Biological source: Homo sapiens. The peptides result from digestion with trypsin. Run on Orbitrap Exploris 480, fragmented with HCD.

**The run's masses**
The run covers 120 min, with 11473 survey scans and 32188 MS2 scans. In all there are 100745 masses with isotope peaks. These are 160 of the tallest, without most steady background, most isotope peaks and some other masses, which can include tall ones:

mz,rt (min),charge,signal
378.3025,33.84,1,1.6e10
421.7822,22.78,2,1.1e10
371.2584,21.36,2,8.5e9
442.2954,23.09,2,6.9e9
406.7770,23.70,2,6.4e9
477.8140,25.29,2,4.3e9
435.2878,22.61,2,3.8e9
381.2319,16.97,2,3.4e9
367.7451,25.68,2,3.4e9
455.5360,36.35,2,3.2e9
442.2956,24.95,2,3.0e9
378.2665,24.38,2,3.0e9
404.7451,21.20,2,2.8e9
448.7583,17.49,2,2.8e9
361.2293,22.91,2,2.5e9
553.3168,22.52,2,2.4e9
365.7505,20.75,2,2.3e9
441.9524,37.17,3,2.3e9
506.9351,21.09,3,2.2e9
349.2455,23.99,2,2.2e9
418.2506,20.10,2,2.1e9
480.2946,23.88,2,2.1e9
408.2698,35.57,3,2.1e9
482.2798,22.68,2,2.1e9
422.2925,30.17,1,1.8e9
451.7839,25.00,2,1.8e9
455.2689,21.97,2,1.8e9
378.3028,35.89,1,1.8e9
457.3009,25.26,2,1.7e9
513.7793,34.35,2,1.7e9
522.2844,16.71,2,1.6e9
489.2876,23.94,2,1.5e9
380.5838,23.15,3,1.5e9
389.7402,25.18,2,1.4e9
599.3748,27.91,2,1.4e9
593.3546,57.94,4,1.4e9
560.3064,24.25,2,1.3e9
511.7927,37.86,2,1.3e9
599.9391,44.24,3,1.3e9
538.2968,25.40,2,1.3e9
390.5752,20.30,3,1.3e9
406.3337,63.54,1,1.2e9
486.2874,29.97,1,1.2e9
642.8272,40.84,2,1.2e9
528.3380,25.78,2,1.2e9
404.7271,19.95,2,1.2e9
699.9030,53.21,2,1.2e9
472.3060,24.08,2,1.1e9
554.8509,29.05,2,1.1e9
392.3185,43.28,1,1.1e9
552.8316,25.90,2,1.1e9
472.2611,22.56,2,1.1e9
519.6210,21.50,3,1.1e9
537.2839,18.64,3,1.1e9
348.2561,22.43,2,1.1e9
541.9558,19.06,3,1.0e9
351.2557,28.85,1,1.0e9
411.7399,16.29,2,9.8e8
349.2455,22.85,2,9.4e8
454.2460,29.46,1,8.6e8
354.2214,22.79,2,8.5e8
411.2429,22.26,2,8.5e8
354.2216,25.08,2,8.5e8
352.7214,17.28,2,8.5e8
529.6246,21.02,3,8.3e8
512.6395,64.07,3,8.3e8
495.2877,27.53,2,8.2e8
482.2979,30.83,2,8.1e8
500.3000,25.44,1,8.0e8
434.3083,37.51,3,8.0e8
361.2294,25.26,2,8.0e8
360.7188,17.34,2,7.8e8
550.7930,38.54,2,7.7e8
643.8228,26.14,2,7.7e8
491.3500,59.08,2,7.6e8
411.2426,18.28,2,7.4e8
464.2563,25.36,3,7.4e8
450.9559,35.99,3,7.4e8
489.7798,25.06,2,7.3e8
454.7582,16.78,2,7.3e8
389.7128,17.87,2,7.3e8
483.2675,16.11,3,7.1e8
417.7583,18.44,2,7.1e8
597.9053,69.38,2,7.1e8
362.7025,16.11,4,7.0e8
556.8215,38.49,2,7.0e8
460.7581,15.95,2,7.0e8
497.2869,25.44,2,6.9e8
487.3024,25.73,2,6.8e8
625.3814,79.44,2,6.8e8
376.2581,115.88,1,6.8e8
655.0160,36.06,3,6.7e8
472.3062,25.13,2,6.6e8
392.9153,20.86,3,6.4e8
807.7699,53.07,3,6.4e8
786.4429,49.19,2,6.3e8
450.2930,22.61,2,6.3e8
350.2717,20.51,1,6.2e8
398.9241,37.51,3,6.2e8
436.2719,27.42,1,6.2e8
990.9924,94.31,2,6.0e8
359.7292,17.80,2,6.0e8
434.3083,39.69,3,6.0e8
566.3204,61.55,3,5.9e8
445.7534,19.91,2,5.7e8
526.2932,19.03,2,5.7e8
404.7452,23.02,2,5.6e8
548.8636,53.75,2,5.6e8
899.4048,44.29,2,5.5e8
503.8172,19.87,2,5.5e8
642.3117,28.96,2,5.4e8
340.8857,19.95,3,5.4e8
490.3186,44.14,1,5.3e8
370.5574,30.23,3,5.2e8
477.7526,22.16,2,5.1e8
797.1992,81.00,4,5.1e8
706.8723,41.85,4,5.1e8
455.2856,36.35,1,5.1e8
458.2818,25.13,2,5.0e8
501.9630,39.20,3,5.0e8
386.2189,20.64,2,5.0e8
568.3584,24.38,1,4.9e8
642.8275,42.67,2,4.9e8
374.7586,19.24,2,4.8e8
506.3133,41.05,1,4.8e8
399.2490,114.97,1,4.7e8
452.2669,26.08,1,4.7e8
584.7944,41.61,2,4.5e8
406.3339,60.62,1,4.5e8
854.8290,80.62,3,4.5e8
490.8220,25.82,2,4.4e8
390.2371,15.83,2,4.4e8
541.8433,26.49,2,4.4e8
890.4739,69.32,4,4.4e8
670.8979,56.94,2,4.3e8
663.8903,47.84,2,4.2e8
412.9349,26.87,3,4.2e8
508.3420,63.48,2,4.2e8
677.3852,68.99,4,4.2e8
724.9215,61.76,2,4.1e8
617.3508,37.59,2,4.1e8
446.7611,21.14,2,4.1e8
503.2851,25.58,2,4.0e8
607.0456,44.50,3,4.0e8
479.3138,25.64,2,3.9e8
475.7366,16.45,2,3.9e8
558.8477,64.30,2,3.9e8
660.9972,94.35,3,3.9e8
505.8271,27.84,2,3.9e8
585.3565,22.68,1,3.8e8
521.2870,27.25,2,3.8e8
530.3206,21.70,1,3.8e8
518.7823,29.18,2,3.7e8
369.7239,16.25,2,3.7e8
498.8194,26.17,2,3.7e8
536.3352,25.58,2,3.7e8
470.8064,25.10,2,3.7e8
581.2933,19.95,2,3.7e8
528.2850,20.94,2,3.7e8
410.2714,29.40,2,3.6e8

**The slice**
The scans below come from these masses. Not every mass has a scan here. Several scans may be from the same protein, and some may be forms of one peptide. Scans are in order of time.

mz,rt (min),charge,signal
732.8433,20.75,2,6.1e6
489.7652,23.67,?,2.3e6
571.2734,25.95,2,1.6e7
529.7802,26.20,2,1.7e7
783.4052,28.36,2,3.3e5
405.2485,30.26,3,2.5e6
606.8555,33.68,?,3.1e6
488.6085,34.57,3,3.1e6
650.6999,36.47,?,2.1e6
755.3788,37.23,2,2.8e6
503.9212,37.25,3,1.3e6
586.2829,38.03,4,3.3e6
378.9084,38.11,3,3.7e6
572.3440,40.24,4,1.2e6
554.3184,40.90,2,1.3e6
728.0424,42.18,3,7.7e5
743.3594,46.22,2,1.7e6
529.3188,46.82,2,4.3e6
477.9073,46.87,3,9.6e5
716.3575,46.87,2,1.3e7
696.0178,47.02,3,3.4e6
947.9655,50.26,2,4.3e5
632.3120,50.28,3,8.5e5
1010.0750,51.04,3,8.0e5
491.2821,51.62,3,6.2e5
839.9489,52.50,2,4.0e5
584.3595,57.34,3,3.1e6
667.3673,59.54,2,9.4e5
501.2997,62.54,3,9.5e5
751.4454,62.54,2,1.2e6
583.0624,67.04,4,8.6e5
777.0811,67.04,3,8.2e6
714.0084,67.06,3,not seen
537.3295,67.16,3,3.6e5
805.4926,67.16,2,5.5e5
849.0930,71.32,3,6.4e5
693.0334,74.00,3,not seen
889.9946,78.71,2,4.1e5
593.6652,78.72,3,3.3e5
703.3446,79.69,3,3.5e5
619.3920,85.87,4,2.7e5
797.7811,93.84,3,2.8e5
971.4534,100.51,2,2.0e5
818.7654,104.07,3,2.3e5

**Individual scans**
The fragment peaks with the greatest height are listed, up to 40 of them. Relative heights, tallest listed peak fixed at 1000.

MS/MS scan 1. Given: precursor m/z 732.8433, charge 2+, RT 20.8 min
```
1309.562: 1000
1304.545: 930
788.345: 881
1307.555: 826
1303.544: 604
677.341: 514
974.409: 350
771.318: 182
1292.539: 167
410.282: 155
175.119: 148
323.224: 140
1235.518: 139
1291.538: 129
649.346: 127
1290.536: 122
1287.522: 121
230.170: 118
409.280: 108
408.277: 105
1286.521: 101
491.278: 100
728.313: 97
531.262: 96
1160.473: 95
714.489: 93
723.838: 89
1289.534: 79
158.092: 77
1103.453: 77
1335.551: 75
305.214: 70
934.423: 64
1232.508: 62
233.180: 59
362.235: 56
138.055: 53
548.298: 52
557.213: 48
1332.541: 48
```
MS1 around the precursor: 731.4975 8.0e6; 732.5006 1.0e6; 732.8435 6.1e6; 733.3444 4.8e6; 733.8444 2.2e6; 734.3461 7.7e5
What it could be:
1. (tmtpro)-GEGEPC(cam)GGGGAGR 0.99
Protein: Insulin-like growth factor-binding protein 7 (IGFBP7, Q16270)
Identified fragments: 158.092 is y1-17 | 175.119 is y1 | 305.214 is tag ion | 362.235 is b1 | 491.278 is b2 | 531.262 is y7 | 548.298 is b3 | 649.346 is a4 | 677.341 is b4 | 723.838 is parent-18^2+ | 771.318 is y9-17 | 788.345 is y9 | 934.423 is b6 | 974.409 is y11 | 1103.453 is y12

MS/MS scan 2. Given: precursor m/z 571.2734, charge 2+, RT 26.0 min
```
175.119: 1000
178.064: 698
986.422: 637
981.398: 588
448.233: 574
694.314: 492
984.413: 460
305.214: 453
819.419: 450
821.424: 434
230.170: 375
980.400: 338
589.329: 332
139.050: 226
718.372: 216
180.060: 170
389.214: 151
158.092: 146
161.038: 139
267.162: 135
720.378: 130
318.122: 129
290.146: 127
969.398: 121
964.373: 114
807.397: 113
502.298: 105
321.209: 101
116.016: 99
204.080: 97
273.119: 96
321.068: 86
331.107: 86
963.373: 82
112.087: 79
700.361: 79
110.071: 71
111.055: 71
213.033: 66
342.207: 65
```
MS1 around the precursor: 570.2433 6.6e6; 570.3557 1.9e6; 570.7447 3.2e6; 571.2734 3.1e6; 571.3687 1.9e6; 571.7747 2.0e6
What it could be:
1. (tmtpro)-GC(cam)GDLC(cam)R 0.90
Protein: Ribonuclease inhibitor (RNH1, P13489)
Identified fragments: 112.087 is imm. R-17 | 158.092 is y1-17 | 175.119 is y1 | 305.214 is tag ion | 318.122 is y2-17 | 448.233 is y3 | 694.314 is b4 | 807.397 is b5

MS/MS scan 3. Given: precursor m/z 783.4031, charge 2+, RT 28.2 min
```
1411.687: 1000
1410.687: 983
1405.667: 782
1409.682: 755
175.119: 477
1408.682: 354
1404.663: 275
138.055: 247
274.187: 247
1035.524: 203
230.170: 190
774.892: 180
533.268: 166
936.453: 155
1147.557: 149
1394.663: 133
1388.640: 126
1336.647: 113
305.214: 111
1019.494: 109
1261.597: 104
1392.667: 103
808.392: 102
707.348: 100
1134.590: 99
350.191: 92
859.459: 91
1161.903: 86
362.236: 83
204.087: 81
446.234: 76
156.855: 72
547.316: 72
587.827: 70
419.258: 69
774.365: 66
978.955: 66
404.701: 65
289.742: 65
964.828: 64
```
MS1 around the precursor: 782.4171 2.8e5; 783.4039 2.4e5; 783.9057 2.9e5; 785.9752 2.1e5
What it could be:
1. (tmtpro)-NQC(cam)TQVVQER 0.99
Protein: Desmoplakin (DSP, P15924)
Identified fragments: 175.119 is y1 | 305.214 is tag ion | 419.258 is b1 | 547.316 is b2 | 707.348 is b3 | 774.892 is parent-17^2+ | 808.392 is b4 | 859.459 is y7 | 936.453 is b5 | 1019.494 is y8 | 1035.524 is b6 | 1134.590 is b7 | 1147.557 is y9

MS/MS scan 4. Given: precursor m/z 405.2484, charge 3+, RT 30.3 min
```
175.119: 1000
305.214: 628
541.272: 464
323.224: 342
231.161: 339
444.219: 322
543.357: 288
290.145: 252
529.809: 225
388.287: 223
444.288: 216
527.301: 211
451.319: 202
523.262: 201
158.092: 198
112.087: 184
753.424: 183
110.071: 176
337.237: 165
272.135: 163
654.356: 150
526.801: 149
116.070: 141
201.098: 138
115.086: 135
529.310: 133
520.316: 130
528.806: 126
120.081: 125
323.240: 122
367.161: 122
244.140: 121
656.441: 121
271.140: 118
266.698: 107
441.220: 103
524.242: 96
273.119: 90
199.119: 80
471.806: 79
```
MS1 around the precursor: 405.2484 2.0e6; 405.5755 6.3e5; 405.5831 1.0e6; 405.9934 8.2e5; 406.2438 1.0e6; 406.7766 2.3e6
What it could be:
1. (tmtpro)-RVLPPGN(deam)R 0.99
Protein: Secreted phosphoprotein 24 (SPP2, Q13103)
Identified fragments: 112.087 is imm. R-17 | 158.092 is y1-17 | 175.119 is y1 | 231.161 is b1^2+ | 271.140 is y5^2+ | 272.135 is y2-18 | 273.119 is y2-17 | 290.145 is y2 | 305.214 is tag ion | 337.237 is b3^2+ | 367.161 is PPGN(deam) internal | 444.219 is y4 | 520.316 is b7^2+ | 524.242 is y5-17 | 541.272 is y5 | 543.357 is b2-17 | 654.356 is y6 | 656.441 is b3-17 | 753.424 is y7

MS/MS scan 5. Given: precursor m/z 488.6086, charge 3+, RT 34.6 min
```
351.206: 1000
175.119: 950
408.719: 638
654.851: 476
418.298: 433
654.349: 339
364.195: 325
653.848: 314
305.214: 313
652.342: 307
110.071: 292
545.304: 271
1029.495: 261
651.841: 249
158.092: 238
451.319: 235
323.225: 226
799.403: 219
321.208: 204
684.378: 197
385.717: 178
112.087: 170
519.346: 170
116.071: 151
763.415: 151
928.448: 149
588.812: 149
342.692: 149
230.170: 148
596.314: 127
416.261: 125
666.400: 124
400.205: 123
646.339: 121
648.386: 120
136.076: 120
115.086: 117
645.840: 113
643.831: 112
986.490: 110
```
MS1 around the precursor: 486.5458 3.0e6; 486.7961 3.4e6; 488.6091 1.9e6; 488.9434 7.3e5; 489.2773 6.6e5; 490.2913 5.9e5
What it could be:
1. (tmtpro)-LTEDREQIR 0.99
Protein: Anthrax toxin receptor 1 (ANTXR1, Q9H6X2)
Identified fragments: 112.087 is imm. R-17 | 158.092 is y1-17 | 175.119 is y1 | 305.214 is tag ion | 342.692 is y5-17^2+ | 351.206 is y5^2+ | 400.205 is y6-17^2+ | 408.719 is y6^2+ | 416.261 is y3 | 418.298 is b1 | 519.346 is b2 | 545.304 is y4 | 588.812 is b7^2+ | 648.386 is b3 | 684.378 is y5-17 | 763.415 is b4 | 799.403 is y6-17 | 928.448 is y7-17 | 1029.495 is y8-17

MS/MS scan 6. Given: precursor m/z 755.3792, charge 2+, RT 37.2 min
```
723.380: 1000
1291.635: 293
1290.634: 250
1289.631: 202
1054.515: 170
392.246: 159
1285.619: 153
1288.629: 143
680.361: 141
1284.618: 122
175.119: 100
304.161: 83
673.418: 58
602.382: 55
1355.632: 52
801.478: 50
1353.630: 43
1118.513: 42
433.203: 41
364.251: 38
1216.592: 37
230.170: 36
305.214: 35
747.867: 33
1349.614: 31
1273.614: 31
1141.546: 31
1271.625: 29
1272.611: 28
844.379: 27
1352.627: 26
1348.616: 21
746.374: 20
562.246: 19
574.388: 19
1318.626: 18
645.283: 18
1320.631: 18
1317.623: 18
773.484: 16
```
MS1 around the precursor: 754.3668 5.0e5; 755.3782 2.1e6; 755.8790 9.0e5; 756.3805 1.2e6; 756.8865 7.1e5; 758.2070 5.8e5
What it could be:
1. (tmtpro)-SPLAQM(ox)EEER 0.99
Protein: Septin-7 (SEPTIN7, Q16181)
Identified fragments: 175.119 is y1 | 304.161 is y2 | 305.214 is tag ion | 364.251 is a1 | 392.246 is b1 | 433.203 is y3 | 562.246 is y4 | 574.388 is a3 | 602.382 is b3 | 645.283 is y5-64 | 673.418 is b4 | 723.380 is parent-64^2+ | 746.374 is parent-18^2+ | 773.484 is a5 | 801.478 is b5 | 844.379 is y7-64 | 1054.515 is y9-64 | 1118.513 is y9 | 1317.623 is b9-18 | 1318.626 is b9-18 13C

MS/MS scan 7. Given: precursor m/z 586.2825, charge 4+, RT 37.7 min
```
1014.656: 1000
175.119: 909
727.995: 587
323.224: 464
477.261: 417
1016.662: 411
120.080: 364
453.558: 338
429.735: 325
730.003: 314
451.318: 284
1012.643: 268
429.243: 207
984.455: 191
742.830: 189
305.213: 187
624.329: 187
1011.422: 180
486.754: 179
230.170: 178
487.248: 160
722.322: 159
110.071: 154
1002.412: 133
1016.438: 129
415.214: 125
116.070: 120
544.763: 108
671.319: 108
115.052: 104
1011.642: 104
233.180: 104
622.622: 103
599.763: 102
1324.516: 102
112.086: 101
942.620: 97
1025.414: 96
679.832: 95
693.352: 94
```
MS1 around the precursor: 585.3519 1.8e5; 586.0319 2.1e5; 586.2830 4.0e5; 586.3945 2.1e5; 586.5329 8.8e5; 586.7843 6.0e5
What it could be: not identified

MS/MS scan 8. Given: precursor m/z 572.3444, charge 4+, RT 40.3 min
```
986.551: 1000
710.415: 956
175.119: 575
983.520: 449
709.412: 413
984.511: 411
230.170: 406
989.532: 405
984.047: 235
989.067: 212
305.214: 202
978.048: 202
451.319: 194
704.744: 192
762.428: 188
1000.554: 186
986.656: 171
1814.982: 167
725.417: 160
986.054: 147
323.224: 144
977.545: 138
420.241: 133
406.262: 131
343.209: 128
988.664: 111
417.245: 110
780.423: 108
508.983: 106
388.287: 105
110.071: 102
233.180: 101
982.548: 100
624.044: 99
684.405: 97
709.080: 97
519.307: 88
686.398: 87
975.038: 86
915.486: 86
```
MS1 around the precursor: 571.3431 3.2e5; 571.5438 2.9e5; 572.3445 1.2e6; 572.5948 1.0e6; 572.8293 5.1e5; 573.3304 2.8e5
What it could be:
1. (tmtpro)-TIQDK(tmtpro)NK(tmtpro)EIER 0.90
Protein: Desmoplakin (DSP, P15924)
Identified fragments: 175.119 is y1 | 305.214 is tag ion | 406.262 is b1 | 417.245 is y3 | 508.983 is y7^3+ | 624.044 is b8^3+ | 762.428 is b4

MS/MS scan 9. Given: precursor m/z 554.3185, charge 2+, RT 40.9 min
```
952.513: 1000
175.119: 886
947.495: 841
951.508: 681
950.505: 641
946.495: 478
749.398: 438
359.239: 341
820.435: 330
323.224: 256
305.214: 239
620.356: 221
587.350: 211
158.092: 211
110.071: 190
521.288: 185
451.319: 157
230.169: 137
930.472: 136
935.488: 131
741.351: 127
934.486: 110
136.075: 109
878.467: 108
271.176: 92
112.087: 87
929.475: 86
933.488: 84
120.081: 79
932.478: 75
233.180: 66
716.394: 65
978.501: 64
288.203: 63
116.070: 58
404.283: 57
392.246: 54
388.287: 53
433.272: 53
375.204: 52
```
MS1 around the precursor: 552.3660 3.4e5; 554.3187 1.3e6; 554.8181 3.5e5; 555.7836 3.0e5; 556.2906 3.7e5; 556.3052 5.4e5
What it could be:
1. (tmtpro)-SEVEALR 0.99
Protein: Desmoplakin (DSP, P15924) (or a close relative)
Identified fragments: 112.087 is imm. R-17 | 158.092 is y1-17 | 175.119 is y1 | 271.176 is y2-17 | 288.203 is y2 | 305.214 is tag ion | 359.239 is y3 | 392.246 is b1 | 521.288 is b2 | 587.350 is y5 | 620.356 is b3 | 716.394 is y6 | 749.398 is b4 | 820.435 is b5

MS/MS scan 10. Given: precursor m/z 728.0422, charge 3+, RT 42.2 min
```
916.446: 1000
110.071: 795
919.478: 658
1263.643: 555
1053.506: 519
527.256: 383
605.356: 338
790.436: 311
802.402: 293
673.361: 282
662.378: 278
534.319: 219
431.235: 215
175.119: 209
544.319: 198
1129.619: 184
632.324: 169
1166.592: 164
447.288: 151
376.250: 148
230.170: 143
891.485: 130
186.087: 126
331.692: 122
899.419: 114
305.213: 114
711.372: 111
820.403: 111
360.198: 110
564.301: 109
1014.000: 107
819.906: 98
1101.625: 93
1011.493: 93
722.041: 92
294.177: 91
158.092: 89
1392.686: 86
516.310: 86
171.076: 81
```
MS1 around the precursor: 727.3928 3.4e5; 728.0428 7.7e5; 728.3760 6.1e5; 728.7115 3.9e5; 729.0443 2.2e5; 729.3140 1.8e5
What it could be:
1. (tmtpro)-AASAGQEPLHNEELAGAGR 0.99
Protein: DDRGK domain-containing protein 1 (DDRGK1, Q96HY6)
Identified fragments: 110.071 is imm. H | 158.092 is y1-17 | 175.119 is y1 | 186.087 is GQ internal | 305.213 is tag ion | 360.198 is y4 | 376.250 is b1 | 431.235 is y5 | 447.288 is b2 | 516.310 is b3-18 | 527.256 is y10^2+ | 534.319 is b3 | 544.319 is y6 | 605.356 is b4 | 632.324 is y12^2+ | 662.378 is b5 | 673.361 is y7 | 722.041 is parent-18^3+ | 790.436 is b6 | 802.402 is y8 | 819.906 is b13^2+ | 820.403 is b13^2+ 13C | 891.485 is a7 | 899.419 is y9-17 | 916.446 is y9 | 919.478 is b7 | 1053.506 is y10 | 1101.625 is a9 | 1129.619 is b9 | 1166.592 is y11 | 1263.643 is y12 | 1392.686 is y13

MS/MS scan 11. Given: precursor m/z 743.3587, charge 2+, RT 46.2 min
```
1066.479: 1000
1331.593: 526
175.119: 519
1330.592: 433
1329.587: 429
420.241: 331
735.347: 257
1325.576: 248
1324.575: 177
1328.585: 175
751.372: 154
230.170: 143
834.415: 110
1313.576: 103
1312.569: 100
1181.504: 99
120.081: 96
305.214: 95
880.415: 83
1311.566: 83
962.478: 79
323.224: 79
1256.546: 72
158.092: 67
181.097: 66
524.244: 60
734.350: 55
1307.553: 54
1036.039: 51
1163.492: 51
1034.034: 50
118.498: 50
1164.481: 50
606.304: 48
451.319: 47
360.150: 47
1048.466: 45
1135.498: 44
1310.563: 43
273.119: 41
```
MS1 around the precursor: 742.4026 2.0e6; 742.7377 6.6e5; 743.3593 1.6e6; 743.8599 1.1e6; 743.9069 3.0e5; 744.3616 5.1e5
What it could be:
1. (tmtpro)-N(deam)GEEVQFSDR 0.99
Protein: ADAMTS-like protein 1 (ADAMTSL1, Q8N6G6)
Identified fragments: 120.081 is imm. F | 158.092 is y1-17 | 175.119 is y1 | 273.119 is y2-17 | 305.214 is tag ion | 360.150 is y3-17 | 420.241 is b1 | 524.244 is y4 | 606.304 is b3 | 734.350 is parent-18^2+ | 735.347 is b4 | 751.372 is y6 | 834.415 is b5 | 880.415 is y7 | 962.478 is b6 | 1048.466 is y9-18 | 1066.479 is y9

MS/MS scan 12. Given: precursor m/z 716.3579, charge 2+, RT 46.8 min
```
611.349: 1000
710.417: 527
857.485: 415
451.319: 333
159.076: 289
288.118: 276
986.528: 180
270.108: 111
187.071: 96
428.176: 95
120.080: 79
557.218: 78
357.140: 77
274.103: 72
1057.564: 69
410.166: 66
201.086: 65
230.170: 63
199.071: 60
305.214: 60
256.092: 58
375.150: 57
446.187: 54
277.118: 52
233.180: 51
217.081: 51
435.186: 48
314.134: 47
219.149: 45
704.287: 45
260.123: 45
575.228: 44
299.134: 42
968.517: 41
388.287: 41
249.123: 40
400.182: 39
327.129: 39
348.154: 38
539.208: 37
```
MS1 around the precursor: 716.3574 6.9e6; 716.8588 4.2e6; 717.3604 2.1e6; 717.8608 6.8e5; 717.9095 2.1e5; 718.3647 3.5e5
What it could be:
1. TGESAEFVC(cam)K(tmtpro) 0.99
Protein: Complement factor H-related protein 1 (CFHR1, Q03591)
Identified fragments: 120.080 is imm. F | 159.076 is b2 | 187.071 is GE internal | 199.071 is ES-18 internal | 201.086 is AE internal | 217.081 is ES internal | 249.123 is EF-28 internal | 256.092 is GES-18 internal | 260.123 is a3 | 270.108 is b3-18 | 274.103 is GES internal | 277.118 is EF internal | 288.118 is b3 | 305.214 is tag ion | 348.154 is AEF internal | 357.140 is b4-18 | 375.150 is b4 | 428.176 is b5-18 | 435.186 is SAEF internal | 446.187 is b5 | 451.319 is y1 | 557.218 is b6-18 | 575.228 is b6 | 611.349 is y2 | 704.287 is b7-18 | 710.417 is y3 | 857.485 is y4 | 968.517 is y5-18 | 986.528 is y5 | 1057.564 is y6

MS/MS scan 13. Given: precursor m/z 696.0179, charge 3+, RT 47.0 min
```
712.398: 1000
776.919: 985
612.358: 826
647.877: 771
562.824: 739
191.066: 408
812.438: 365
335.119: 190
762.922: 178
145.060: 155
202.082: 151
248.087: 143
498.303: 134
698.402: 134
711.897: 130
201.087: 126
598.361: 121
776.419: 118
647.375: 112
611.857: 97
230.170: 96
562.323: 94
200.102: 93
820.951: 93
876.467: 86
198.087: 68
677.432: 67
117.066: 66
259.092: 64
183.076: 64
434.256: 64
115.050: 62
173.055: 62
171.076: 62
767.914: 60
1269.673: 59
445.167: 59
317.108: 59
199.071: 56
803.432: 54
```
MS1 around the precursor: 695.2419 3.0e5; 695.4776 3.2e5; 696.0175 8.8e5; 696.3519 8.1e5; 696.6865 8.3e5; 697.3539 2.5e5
What it could be:
1. (tmtpro)-EK(tmtpro)EEVAEEAQSGGD 0.99
Protein: Gamma-synuclein (SNCG, O76070)
Identified fragments: 115.050 is GG internal | 117.066 is SG-28 internal | 145.060 is SG internal | 173.055 is y2-18 | 183.076 is AE-18 internal | 191.066 is y2 | 200.102 is AQ internal | 201.087 is AE internal | 202.082 is SGG internal | 248.087 is y3 | 259.092 is EE internal | 317.108 is y4-18 | 335.119 is y4 | 434.256 is b1 | 445.167 is y5-18 | 498.303 is b3^2+ | 562.824 is b4^2+ | 612.358 is b5^2+ | 647.877 is b6^2+ | 712.398 is b7^2+ | 767.914 is b8-18^2+ | 776.919 is b8^2+ | 803.432 is b9-18^2+ | 812.438 is b9^2+ | 876.467 is b10^2+

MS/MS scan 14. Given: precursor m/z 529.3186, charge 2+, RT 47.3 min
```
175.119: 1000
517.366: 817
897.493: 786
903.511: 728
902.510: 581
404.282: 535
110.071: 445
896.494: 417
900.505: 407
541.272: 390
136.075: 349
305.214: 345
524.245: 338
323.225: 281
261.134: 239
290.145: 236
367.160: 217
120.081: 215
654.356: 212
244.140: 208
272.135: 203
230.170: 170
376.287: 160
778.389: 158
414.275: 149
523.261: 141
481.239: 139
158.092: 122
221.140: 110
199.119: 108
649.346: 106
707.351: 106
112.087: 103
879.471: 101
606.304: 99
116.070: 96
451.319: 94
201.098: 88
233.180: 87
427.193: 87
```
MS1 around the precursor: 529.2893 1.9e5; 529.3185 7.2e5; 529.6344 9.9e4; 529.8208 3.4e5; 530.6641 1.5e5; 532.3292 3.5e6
Compared with scan 4, this peptide measures about 156.10 Da lighter. Recurring here: that scan's y1, y2, y5 and y6.
What it could be:
1. (tmtpro)-VLPPGN(deam)R 0.95
Protein: Secreted phosphoprotein 24 (SPP2, Q13103)
Identified fragments: 112.087 is imm. R-17 | 158.092 is y1-17 | 175.119 is y1 | 272.135 is y2-18 | 290.145 is y2 | 305.214 is tag ion | 367.160 is PPGN(deam) internal | 376.287 is a1 | 404.282 is b1 | 427.193 is y4-17 | 517.366 is b2 | 524.245 is y5-17 | 541.272 is y5 | 654.356 is y6

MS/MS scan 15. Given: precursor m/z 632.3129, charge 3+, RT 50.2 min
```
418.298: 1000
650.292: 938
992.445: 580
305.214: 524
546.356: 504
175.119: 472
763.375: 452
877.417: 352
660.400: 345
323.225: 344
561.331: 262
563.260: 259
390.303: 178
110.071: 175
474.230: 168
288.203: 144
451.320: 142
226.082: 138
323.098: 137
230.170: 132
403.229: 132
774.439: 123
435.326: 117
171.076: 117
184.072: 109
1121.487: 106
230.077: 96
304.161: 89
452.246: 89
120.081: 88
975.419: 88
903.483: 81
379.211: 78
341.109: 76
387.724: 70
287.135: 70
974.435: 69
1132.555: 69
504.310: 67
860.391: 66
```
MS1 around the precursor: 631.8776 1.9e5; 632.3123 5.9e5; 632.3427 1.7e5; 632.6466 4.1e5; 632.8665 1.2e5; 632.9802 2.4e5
What it could be:
1. (tmtpro)-LQNNEN(deam)NISC(cam)VER 0.95
Protein: Complement factor H-related protein 1 (CFHR1, Q03591) (or a close relative)
Identified fragments: 175.119 is y1 | 230.077 is N(deam)N internal | 287.135 is y2-17 | 304.161 is y2 | 305.214 is tag ion | 390.303 is a1 | 403.229 is y3 | 418.298 is b1 | 546.356 is b2 | 563.260 is y4 | 650.292 is y5 | 660.400 is b3 | 763.375 is y6 | 774.439 is b4 | 860.391 is y7-17 | 877.417 is y7 | 903.483 is b5 | 974.435 is y8-18 | 975.419 is y8-17 | 992.445 is y8 | 1121.487 is y9 | 1132.555 is b7

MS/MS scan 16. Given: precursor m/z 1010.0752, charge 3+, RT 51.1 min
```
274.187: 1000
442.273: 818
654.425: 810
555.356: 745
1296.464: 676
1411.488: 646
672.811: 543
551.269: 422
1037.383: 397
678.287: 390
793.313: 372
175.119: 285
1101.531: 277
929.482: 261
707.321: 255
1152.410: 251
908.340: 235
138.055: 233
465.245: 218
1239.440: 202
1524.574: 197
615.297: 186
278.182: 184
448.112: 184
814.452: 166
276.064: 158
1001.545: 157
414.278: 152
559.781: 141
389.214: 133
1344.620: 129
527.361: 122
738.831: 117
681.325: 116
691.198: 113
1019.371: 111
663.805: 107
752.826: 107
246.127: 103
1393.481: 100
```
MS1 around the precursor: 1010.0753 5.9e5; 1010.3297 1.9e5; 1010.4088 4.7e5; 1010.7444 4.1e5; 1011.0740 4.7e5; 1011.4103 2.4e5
What it could be:
1. (tmtpro)-HLVC(cam)N(deam)GDQDC(cam)LDGSDEDDC(cam)EDVR 0.99
Protein: Complement component C8 alpha chain (C8A, P07357)
Identified fragments: 175.119 is y1 | 274.187 is y2 | 276.064 is C(cam)N(deam) internal | 278.182 is b2^2+ | 389.214 is y3 | 414.278 is a1 | 442.273 is b1 | 448.112 is C(cam)N(deam)GD internal | 465.245 is b5^2+ | 527.361 is a2 | 551.269 is b7^2+ | 555.356 is b2 | 615.297 is b8^2+ | 654.425 is b3 | 663.805 is b9-18^2+ | 672.811 is b9^2+ | 678.287 is y5 | 752.826 is b10^2+ | 793.313 is y6 | 814.452 is b4 | 908.340 is y7 | 929.482 is b5 | 1019.371 is y8-18 | 1037.383 is y8 | 1101.531 is b7 | 1152.410 is y9 | 1239.440 is y10 | 1296.464 is y11 | 1344.620 is b9 | 1393.481 is y12-18 | 1411.488 is y12 | 1524.574 is y13

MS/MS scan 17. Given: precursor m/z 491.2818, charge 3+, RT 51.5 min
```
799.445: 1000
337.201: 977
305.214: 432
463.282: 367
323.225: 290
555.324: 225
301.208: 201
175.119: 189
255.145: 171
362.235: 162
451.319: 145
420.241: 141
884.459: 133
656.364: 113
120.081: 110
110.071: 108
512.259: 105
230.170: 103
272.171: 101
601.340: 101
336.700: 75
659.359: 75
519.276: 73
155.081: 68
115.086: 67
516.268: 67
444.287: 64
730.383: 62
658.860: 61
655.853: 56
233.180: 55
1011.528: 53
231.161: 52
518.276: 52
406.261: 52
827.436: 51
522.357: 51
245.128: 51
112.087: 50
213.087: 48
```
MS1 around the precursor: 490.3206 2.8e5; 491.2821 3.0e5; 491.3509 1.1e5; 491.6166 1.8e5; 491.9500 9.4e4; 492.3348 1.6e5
What it could be:
1. (tmtpro)-RPDPFPSVPR 0.99
Protein: ADAMTS-like protein 4 (ADAMTSL4, Q6UY14)
Identified fragments: 112.087 is imm. R-17 | 120.081 is imm. F | 175.119 is y1 | 213.087 is PD internal | 231.161 is b1^2+ | 245.128 is PF internal | 255.145 is y2-17 | 272.171 is y2 | 305.214 is tag ion | 337.201 is b3^2+ | 555.324 is y5 | 656.364 is b3-17 | 799.445 is y7 | 1011.528 is y9

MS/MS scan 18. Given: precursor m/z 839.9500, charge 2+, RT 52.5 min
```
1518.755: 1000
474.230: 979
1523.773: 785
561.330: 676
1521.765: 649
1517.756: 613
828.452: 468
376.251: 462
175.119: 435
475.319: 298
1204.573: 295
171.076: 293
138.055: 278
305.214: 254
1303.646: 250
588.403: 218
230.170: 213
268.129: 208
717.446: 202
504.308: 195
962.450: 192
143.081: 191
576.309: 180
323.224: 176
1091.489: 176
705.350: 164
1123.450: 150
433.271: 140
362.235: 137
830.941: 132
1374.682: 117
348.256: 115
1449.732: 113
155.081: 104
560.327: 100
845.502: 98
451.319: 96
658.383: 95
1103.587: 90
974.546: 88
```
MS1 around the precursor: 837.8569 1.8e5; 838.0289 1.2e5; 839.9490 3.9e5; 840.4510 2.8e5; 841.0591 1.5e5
What it could be:
1. (tmtpro)-AVLEQEETAAASR 0.99
Protein: Band 4.1-like protein 3 (EPB41L3, Q9Y2J2)
Identified fragments: 175.119 is y1 | 305.214 is tag ion | 348.256 is a1 | 376.251 is b1 | 475.319 is b2 | 576.309 is y6 | 588.403 is b3 | 705.350 is y7 | 717.446 is b4 | 830.941 is parent-18^2+ | 845.502 is b5 | 962.450 is y9 | 974.546 is b6 | 1091.489 is y10 | 1103.587 is b7 | 1204.573 is y11 | 1303.646 is y12

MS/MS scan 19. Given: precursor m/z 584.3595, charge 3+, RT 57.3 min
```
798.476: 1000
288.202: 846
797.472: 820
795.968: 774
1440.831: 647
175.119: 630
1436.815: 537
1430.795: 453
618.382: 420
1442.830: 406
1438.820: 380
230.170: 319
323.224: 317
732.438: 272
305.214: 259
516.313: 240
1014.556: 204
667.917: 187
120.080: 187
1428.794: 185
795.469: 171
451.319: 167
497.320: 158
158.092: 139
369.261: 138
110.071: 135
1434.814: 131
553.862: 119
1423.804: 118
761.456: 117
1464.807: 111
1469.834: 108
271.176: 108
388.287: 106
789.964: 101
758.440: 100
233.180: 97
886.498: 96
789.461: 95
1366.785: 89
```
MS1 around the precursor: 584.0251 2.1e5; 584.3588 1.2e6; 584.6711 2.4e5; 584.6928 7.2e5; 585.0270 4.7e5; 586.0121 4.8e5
What it could be:
1. (tmtpro)-K(tmtpro)QQLEVELR 0.99
Protein: Desmoplakin (DSP, P15924)
Identified fragments: 158.092 is y1-17 | 175.119 is y1 | 271.176 is y2-17 | 288.202 is y2 | 305.214 is tag ion | 369.261 is b1^2+ | 497.320 is b3^2+ | 516.313 is y4 | 553.862 is b4^2+ | 618.382 is b5^2+ | 667.917 is b6^2+ | 732.438 is b7^2+ | 758.440 is y6 | 886.498 is y7 | 1014.556 is y8

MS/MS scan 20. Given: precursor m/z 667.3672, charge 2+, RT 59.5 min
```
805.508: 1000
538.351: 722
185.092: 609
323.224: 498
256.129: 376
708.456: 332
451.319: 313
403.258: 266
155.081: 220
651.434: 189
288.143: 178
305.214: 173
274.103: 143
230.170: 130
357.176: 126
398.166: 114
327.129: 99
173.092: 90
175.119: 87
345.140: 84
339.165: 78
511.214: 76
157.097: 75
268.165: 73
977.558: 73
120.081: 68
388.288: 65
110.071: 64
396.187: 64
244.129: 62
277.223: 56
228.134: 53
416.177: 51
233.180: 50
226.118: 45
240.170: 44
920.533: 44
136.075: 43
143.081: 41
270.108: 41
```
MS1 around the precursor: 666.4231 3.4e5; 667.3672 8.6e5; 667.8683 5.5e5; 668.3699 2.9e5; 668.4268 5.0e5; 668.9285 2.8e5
What it could be:
1. (ac)-AAATGDPGLSK(tmtpro) 0.99
Protein: Ubiquitin-like modifier-activating enzyme ATG7 (ATG7, O95352)
Identified fragments: 143.081 is AA internal | 155.081 is PG internal | 157.097 is a2 | 173.092 is AT internal | 185.092 is b2 | 226.118 is AAT-18 internal | 228.134 is a3 | 244.129 is AAT internal | 256.129 is b3 | 268.165 is PGL internal | 270.108 is GDP internal | 274.103 is TGD internal | 305.214 is tag ion | 327.129 is GDPG internal | 339.165 is b4-18 | 345.140 is ATGD internal | 357.176 is b4 | 396.187 is b5-18 | 403.258 is y5^2+ | 451.319 is y1 | 511.214 is b6-18 | 538.351 is y2 | 651.434 is y3 | 708.456 is y4 | 805.508 is y5 | 920.533 is y6 | 977.558 is y7

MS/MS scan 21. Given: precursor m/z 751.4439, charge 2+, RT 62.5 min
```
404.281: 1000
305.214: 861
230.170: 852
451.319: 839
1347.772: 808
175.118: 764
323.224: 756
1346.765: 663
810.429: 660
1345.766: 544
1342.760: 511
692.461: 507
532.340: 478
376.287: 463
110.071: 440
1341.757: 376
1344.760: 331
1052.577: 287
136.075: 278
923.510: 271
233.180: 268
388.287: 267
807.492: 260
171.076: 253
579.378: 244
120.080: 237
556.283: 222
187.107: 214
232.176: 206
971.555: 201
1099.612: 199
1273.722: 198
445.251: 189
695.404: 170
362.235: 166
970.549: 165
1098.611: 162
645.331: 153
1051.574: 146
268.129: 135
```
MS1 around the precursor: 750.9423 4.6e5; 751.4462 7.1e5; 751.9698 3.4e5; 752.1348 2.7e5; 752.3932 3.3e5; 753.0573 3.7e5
What it could be:
1. (tmtpro)-VQYDLQK(tmtpro) 0.99
Protein: Desmoplakin (DSP, P15924)
Identified fragments: 136.075 is imm. Y | 305.214 is tag ion | 376.287 is a1 | 404.281 is b1 | 451.319 is y1 | 532.340 is b2 | 579.378 is y2 | 692.461 is y3 | 695.404 is b3 | 807.492 is y4 | 810.429 is b4 | 923.510 is b5 | 970.549 is y5 | 971.555 is y5 13C | 1051.574 is b6 | 1098.611 is y6 | 1099.612 is y6 13C

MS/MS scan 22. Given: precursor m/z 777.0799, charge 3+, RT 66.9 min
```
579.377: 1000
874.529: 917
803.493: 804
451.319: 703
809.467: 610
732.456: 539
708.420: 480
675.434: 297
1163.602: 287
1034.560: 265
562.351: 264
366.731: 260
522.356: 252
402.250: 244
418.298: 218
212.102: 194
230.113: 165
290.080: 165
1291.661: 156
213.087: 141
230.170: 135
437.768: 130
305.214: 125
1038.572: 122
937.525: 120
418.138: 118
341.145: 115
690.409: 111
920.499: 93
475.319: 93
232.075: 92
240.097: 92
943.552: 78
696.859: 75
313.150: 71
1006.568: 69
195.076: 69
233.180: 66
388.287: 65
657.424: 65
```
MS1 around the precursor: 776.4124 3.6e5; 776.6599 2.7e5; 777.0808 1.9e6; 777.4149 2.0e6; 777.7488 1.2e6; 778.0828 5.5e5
What it could be:
1. (tmtpro)-LGSLGAAC(cam)EQTQTEGAK(tmtpro) 0.99
Protein: Complement component C8 alpha chain (C8A, P07357)
Identified fragments: 212.102 is QT-18 internal | 230.113 is QT internal | 232.075 is AC(cam) internal | 290.080 is C(cam)E internal | 305.214 is tag ion | 418.138 is C(cam)EQ internal | 418.298 is b1 | 451.319 is y1 | 475.319 is b2 | 522.356 is y2 | 562.351 is b3 | 579.377 is y3 | 657.424 is b4-18 | 675.434 is b4 | 690.409 is y4-18 | 708.420 is y4 | 732.456 is b5 | 803.493 is b6 | 809.467 is y5 | 874.529 is b7 | 920.499 is y6-17 | 937.525 is y6 | 1006.568 is a8 | 1034.560 is b8 | 1038.572 is y7 | 1163.602 is b9 | 1291.661 is b10

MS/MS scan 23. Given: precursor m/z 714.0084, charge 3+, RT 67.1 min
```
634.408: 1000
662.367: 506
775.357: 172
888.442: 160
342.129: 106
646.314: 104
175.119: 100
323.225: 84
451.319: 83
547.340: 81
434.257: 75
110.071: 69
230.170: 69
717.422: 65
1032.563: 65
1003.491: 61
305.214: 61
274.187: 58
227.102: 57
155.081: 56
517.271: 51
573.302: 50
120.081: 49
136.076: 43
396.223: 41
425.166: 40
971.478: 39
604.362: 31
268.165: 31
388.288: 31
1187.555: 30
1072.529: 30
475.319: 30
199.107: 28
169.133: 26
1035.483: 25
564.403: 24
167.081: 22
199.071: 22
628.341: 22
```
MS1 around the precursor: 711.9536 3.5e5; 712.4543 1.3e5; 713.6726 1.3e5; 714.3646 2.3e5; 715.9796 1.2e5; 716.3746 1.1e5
What it could be: not identified

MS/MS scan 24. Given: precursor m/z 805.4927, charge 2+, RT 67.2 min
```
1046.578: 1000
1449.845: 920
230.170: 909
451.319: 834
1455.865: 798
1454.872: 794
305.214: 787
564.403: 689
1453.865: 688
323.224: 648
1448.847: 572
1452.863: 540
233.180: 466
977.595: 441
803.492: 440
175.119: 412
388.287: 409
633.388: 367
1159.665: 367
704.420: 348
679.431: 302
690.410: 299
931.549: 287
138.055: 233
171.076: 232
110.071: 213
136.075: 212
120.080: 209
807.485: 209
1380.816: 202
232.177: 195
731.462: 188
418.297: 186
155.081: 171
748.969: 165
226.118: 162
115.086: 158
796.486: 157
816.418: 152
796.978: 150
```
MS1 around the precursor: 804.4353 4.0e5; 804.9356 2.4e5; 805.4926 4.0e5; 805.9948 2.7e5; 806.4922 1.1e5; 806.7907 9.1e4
What it could be:
1. (ac)-ASK(tmtpro)GLQDLK(tmtpro) 0.99
Protein: Adipogenesis regulatory factor (ADIRF, Q15847)
Identified fragments: 305.214 is tag ion | 451.319 is y1 | 564.403 is y2 | 633.388 is b3 | 679.431 is y3 | 690.410 is b4 | 748.969 is y8^2+ | 796.486 is parent-18^2+ | 796.978 is parent-17^2+ | 803.492 is b5 | 807.485 is y4 | 931.549 is b6 | 977.595 is y6 | 1046.578 is b7 | 1159.665 is b8

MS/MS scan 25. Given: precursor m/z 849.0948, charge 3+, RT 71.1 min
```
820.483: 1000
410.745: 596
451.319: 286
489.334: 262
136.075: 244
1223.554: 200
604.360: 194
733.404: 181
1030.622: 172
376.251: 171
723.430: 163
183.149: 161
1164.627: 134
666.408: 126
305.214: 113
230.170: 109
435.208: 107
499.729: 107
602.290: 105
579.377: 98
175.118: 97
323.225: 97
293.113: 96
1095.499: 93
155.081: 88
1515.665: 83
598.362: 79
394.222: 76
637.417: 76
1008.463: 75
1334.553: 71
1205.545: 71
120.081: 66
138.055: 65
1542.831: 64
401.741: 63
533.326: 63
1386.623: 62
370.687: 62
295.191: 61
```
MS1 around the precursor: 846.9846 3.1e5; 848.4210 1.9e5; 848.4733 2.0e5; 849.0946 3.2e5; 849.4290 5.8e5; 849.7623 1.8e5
What it could be:
1. (tmtpro)-AIDEDC(cam)SQYEPIPGSQK(tmtpro) 0.99
Protein: Complement component C8 alpha chain (C8A, P07357)
Identified fragments: 136.075 is imm. Y | 155.081 is PG internal | 293.113 is YE internal | 305.214 is tag ion | 376.251 is b1 | 401.741 is y5-18^2+ | 410.745 is y5^2+ | 451.319 is y1 | 489.334 is b2 | 579.377 is y2 | 604.360 is b3 | 666.408 is y3 | 723.430 is y4 | 733.404 is b4 | 820.483 is y5 | 1008.463 is b6 | 1030.622 is y7 | 1095.499 is b7 | 1205.545 is b8-18 | 1223.554 is b8 | 1386.623 is b9 | 1515.665 is b10

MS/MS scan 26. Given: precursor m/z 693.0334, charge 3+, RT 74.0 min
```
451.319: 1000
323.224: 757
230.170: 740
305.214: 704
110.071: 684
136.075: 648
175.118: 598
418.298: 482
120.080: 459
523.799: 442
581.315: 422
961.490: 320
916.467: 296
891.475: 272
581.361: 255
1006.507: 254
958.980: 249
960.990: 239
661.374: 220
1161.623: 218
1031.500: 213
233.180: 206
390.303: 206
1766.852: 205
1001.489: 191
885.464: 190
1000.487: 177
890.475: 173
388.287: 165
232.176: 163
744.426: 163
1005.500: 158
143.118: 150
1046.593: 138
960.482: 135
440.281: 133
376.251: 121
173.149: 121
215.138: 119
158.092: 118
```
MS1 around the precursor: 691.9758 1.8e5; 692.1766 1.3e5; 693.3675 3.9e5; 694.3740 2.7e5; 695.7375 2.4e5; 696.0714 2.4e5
What it could be:
1. (tmtpro)-LYYGDDEK(tmtpro)YFR 0.99
Protein: Complement component C8 alpha chain (C8A, P07357)
Identified fragments: 120.080 is imm. F | 136.075 is imm. Y | 158.092 is y1-17 | 175.118 is y1 | 305.214 is tag ion | 390.303 is a1 | 418.298 is b1 | 523.799 is y5^2+ | 581.315 is y6^2+ | 581.361 is b2 | 744.426 is b3 | 916.467 is b5 | 1031.500 is b6 | 1046.593 is y5 | 1161.623 is y6

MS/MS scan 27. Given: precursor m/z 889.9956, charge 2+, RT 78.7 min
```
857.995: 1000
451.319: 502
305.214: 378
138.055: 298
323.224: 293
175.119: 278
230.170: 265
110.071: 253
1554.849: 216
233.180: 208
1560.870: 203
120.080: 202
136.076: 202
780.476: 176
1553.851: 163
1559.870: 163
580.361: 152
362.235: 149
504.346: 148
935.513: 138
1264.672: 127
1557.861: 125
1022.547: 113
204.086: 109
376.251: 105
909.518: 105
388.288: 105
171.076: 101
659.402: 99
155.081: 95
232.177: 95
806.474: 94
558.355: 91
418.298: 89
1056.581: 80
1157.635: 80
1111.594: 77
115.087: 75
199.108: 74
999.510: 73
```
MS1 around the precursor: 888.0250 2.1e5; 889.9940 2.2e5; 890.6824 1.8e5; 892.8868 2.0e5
What it could be:
1. (tmtpro)-GM(ox)ITFESIEK(tmtpro) 0.99
Protein: Plasminogen receptor (KT) (PLGRKT, Q9HBL7)
Identified fragments: 120.080 is imm. F | 305.214 is tag ion | 362.235 is b1 | 451.319 is y1 | 558.355 is b3-64 | 580.361 is y2 | 659.402 is b4-64 | 780.476 is y4 | 806.474 is b5-64 | 857.995 is parent-64^2+ | 909.518 is y5 | 935.513 is b6-64 | 999.510 is b6 | 1022.547 is b7-64 | 1056.581 is y6 | 1157.635 is y7 | 1264.672 is b9-64

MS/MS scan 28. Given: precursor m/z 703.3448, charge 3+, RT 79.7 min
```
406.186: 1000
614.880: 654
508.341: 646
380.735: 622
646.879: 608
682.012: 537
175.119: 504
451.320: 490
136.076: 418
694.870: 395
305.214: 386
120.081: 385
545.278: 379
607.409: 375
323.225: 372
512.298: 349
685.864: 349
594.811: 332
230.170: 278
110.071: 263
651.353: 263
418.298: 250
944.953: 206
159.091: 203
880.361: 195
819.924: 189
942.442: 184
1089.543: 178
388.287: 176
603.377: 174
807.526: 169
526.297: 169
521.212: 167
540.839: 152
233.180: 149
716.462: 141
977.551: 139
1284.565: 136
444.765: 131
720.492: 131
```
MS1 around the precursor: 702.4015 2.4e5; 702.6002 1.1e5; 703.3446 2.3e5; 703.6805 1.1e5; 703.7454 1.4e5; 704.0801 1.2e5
What it could be:
1. (tmtpro)-RALDQYLM(ox)EFN(deam)AC(cam)R 0.99
Protein: Complement component C8 alpha chain (C8A, P07357)
Identified fragments: 120.081 is imm. F | 136.076 is imm. Y | 175.119 is y1 | 305.214 is tag ion | 323.225 is b3^2+ | 380.735 is b4^2+ | 406.186 is y3 | 444.765 is b5^2+ | 521.212 is y4 | 526.297 is b6^2+ | 682.012 is parent-64^3+ | 880.361 is y7-64 | 1284.565 is y10-64

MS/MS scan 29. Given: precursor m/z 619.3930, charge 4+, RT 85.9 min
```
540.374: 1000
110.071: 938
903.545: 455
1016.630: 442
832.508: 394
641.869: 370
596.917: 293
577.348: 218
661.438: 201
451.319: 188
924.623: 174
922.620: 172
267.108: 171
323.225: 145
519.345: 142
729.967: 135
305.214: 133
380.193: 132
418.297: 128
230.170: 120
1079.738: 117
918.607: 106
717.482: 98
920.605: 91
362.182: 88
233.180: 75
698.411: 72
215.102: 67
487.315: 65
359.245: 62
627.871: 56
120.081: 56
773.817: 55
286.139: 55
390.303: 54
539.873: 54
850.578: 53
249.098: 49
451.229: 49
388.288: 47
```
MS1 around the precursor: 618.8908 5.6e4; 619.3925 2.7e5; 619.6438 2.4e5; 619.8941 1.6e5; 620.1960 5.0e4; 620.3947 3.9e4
What it could be:
1. (tmtpro)-ITVVDALHEIPVK(tmtpro)K(tmtpro) 0.99
Protein: Insulin-like growth factor-binding protein 7 (IGFBP7, Q16270)
Identified fragments: 110.071 is imm. H | 215.102 is VD internal | 249.098 is HE-18 internal | 267.108 is HE internal | 286.139 is VDA internal | 305.214 is tag ion | 362.182 is LHE-18 internal | 380.193 is LHE internal | 390.303 is a1 | 418.297 is b1 | 451.229 is ALHE internal | 451.319 is y1 | 519.345 is b2 | 540.374 is y4^2+ | 577.348 is b8^2+ | 596.917 is y5^2+ | 641.869 is b9^2+ | 661.438 is y6^2+ | 698.411 is b10^2+ | 717.482 is b4 | 729.967 is y7^2+ | 832.508 is b5 | 903.545 is b6 | 1016.630 is b7 | 1079.738 is y4

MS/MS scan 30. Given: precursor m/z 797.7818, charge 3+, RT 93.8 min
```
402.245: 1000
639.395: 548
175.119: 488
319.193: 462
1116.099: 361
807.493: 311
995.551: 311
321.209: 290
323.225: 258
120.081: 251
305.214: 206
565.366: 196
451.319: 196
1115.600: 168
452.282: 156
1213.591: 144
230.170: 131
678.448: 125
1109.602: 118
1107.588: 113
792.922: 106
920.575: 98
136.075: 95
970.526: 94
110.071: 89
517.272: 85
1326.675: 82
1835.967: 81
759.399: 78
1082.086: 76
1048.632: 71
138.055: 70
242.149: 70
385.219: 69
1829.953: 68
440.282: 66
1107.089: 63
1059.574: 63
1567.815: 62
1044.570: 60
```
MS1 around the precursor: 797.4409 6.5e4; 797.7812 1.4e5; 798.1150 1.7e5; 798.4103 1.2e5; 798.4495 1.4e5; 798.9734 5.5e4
What it could be:
1. (tmtpro)-FLLELQISNNRLEDAGVR 0.99
Protein: Ribonuclease inhibitor (RNH1, P13489)
Identified fragments: 120.081 is imm. F | 175.119 is y1 | 242.149 is LQ internal | 305.214 is tag ion | 385.219 is y4-17 | 402.245 is y4 | 452.282 is b1 | 517.272 is y5 | 565.366 is b2 | 678.448 is b3 | 759.399 is y7 | 792.922 is y14^2+ | 807.493 is b4 | 920.575 is b5 | 970.526 is y17^2+ | 995.551 is b14^2+ | 1048.632 is b6 | 1059.574 is b16^2+ | 1213.591 is y11-17 | 1326.675 is y12-17 | 1567.815 is y14-17

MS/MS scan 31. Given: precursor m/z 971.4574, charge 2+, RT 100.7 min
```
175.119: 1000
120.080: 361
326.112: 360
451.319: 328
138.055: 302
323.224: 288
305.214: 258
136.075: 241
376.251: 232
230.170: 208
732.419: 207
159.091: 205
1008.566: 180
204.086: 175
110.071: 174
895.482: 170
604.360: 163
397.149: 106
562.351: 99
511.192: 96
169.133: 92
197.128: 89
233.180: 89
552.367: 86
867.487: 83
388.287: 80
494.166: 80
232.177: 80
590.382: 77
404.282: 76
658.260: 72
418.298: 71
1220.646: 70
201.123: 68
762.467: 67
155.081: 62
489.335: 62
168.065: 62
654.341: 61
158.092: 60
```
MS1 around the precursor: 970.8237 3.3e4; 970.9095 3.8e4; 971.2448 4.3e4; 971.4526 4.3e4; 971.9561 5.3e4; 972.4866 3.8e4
What it could be:
1. (tmtpro)-ALDQYLM(ox)EFNAC(triox)R 0.90
Protein: Complement component C8 alpha chain (C8A, P07357)
Identified fragments: 120.080 is imm. F | 136.075 is imm. Y | 158.092 is y1-17 | 175.119 is y1 | 305.214 is tag ion | 326.112 is y2 | 376.251 is b1 | 397.149 is y3 | 489.335 is b2 | 494.166 is y4-17 | 511.192 is y4 | 604.360 is b3 | 658.260 is y5 | 732.419 is b4 | 867.487 is a5 | 895.482 is b5 | 1008.566 is b6 | 1220.646 is b8-64

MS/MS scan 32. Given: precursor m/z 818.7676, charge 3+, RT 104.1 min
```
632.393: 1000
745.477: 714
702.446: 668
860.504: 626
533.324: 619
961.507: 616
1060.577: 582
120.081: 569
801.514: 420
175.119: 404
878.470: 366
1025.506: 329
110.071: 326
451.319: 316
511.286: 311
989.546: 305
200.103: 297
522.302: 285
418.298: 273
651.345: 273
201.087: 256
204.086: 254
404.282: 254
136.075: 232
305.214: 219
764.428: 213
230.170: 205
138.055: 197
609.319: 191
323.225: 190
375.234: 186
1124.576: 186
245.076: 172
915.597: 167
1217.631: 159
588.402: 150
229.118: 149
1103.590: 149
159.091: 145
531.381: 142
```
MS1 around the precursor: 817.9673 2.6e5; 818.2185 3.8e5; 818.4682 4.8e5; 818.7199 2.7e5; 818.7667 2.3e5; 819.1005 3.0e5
What it could be:
1. (tmtpro)-VEVLDENNLVM(ox)NLEFSIR 0.99
Protein: Secreted phosphoprotein 24 (SPP2, Q13103)
Identified fragments: 120.081 is imm. F | 175.119 is y1 | 229.118 is EV internal | 245.076 is DE internal | 305.214 is tag ion | 375.234 is y3 | 404.282 is b1 | 522.302 is y4 | 533.324 is b2 | 632.393 is b3 | 651.345 is y5 | 745.477 is b4 | 764.428 is y6 | 860.504 is b5 | 878.470 is y7 | 961.507 is y8-64 | 989.546 is b6 | 1025.506 is y8 | 1060.577 is y9-64 | 1103.590 is b7 | 1124.576 is y9 | 1217.631 is b8

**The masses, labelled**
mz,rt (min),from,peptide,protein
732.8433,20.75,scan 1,(tmtpro)-GEGEPC(cam)GGGGAGR,IGFBP7
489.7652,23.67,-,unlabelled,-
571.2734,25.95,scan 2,(tmtpro)-GC(cam)GDLC(cam)R,RNH1
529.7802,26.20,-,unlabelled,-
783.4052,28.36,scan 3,(tmtpro)-NQC(cam)TQVVQER,DSP
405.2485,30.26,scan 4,(tmtpro)-RVLPPGN(deam)R,SPP2
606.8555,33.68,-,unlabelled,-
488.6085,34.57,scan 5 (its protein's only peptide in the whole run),(tmtpro)-LTEDREQIR,ANTXR1 (rests on one peptide)
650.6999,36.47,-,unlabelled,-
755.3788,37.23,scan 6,(tmtpro)-SPLAQM(ox)EEER,SEPTIN7
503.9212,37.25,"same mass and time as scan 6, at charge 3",(tmtpro)-SPLAQM(ox)EEER,SEPTIN7
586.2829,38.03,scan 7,unlabelled,-
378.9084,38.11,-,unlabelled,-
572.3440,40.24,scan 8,(tmtpro)-TIQDK(tmtpro)NK(tmtpro)EIER,DSP
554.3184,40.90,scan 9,(tmtpro)-SEVEALR,DSP (or a close relative)
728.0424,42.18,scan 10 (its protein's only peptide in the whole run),(tmtpro)-AASAGQEPLHNEELAGAGR,DDRGK1 (rests on one peptide)
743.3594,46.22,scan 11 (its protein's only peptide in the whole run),(tmtpro)-N(deam)GEEVQFSDR,ADAMTSL1 (rests on one peptide)
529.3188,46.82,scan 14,(tmtpro)-VLPPGN(deam)R,SPP2
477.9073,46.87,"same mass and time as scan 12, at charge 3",TGESAEFVC(cam)K(tmtpro),CFHR1
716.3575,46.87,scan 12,TGESAEFVC(cam)K(tmtpro),CFHR1
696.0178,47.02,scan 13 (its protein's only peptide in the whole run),(tmtpro)-EK(tmtpro)EEVAEEAQSGGD,SNCG (rests on one peptide)
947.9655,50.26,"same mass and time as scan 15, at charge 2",(tmtpro)-LQNNEN(deam)NISC(cam)VER,CFHR1 (or a close relative)
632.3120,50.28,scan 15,(tmtpro)-LQNNEN(deam)NISC(cam)VER,CFHR1 (or a close relative)
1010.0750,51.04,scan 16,(tmtpro)-HLVC(cam)N(deam)GDQDC(cam)LDGSDEDDC(cam)EDVR,C8A
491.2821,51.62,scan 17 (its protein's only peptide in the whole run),(tmtpro)-RPDPFPSVPR,ADAMTSL4 (rests on one peptide)
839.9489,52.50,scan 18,(tmtpro)-AVLEQEETAAASR,EPB41L3
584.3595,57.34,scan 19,(tmtpro)-K(tmtpro)QQLEVELR,DSP
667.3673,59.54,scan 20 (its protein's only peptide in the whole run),(ac)-AAATGDPGLSK(tmtpro),ATG7 (rests on one peptide)
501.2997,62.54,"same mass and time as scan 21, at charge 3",(tmtpro)-VQYDLQK(tmtpro),DSP
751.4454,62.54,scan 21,(tmtpro)-VQYDLQK(tmtpro),DSP
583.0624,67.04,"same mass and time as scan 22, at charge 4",(tmtpro)-LGSLGAAC(cam)EQTQTEGAK(tmtpro),C8A
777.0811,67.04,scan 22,(tmtpro)-LGSLGAAC(cam)EQTQTEGAK(tmtpro),C8A
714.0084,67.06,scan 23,unlabelled,-
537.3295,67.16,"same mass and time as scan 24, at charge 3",(ac)-ASK(tmtpro)GLQDLK(tmtpro),ADIRF
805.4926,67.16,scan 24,(ac)-ASK(tmtpro)GLQDLK(tmtpro),ADIRF
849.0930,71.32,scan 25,(tmtpro)-AIDEDC(cam)SQYEPIPGSQK(tmtpro),C8A
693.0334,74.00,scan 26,(tmtpro)-LYYGDDEK(tmtpro)YFR,C8A
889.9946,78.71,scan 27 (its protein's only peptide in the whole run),(tmtpro)-GM(ox)ITFESIEK(tmtpro),PLGRKT (rests on one peptide)
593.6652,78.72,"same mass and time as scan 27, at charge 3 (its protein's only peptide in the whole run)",(tmtpro)-GM(ox)ITFESIEK(tmtpro),PLGRKT (rests on one peptide)
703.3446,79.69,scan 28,(tmtpro)-RALDQYLM(ox)EFN(deam)AC(cam)R,C8A
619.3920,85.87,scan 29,(tmtpro)-ITVVDALHEIPVK(tmtpro)K(tmtpro),IGFBP7
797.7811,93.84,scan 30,(tmtpro)-FLLELQISNNRLEDAGVR,RNH1
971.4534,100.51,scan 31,(tmtpro)-ALDQYLM(ox)EFNAC(triox)R,C8A
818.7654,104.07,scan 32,(tmtpro)-VEVLDENNLVM(ox)NLEFSIR,SPP2

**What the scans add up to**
- Scans 1 and 29: 2 peptides of Insulin-like growth factor-binding protein 7 (IGFBP7, Q16270). These scans cover residues 66-78 and 263-276 of its 282 residues.
- Scans 2 and 30: 2 peptides of Ribonuclease inhibitor (RNH1, P13489). These scans cover residues 272-278 and 342-359 of its 461 residues.
- Scans 3, 8, 9, 19 and 21: 5 peptides of Desmoplakin (DSP, P15924). These scans cover residues 1319-1329, 1444-1452, 1510-1516, 1659-1665 and 1803-1812 of its 2871 residues. 1 of the peptides could also come from a close relative.
- Scans 4, 14 and 32: 3 peptides of Secreted phosphoprotein 24 (SPP2, Q13103). These scans cover residues 71-88 and 188-195 of its 211 residues.
- Scans 12 and 15: 2 peptides of Complement factor H-related protein 1 (CFHR1, Q03591). These scans cover residues 120-132 and 292-301 of its 330 residues. 1 of the peptides could also come from a close relative.
- Scans 16, 22, 25, 26, 28 and 31: 6 peptides of Complement component C8 alpha chain (C8A, P07357). These scans cover residues 112-151, 197-207, 485-498 and 521-537 of its 584 residues.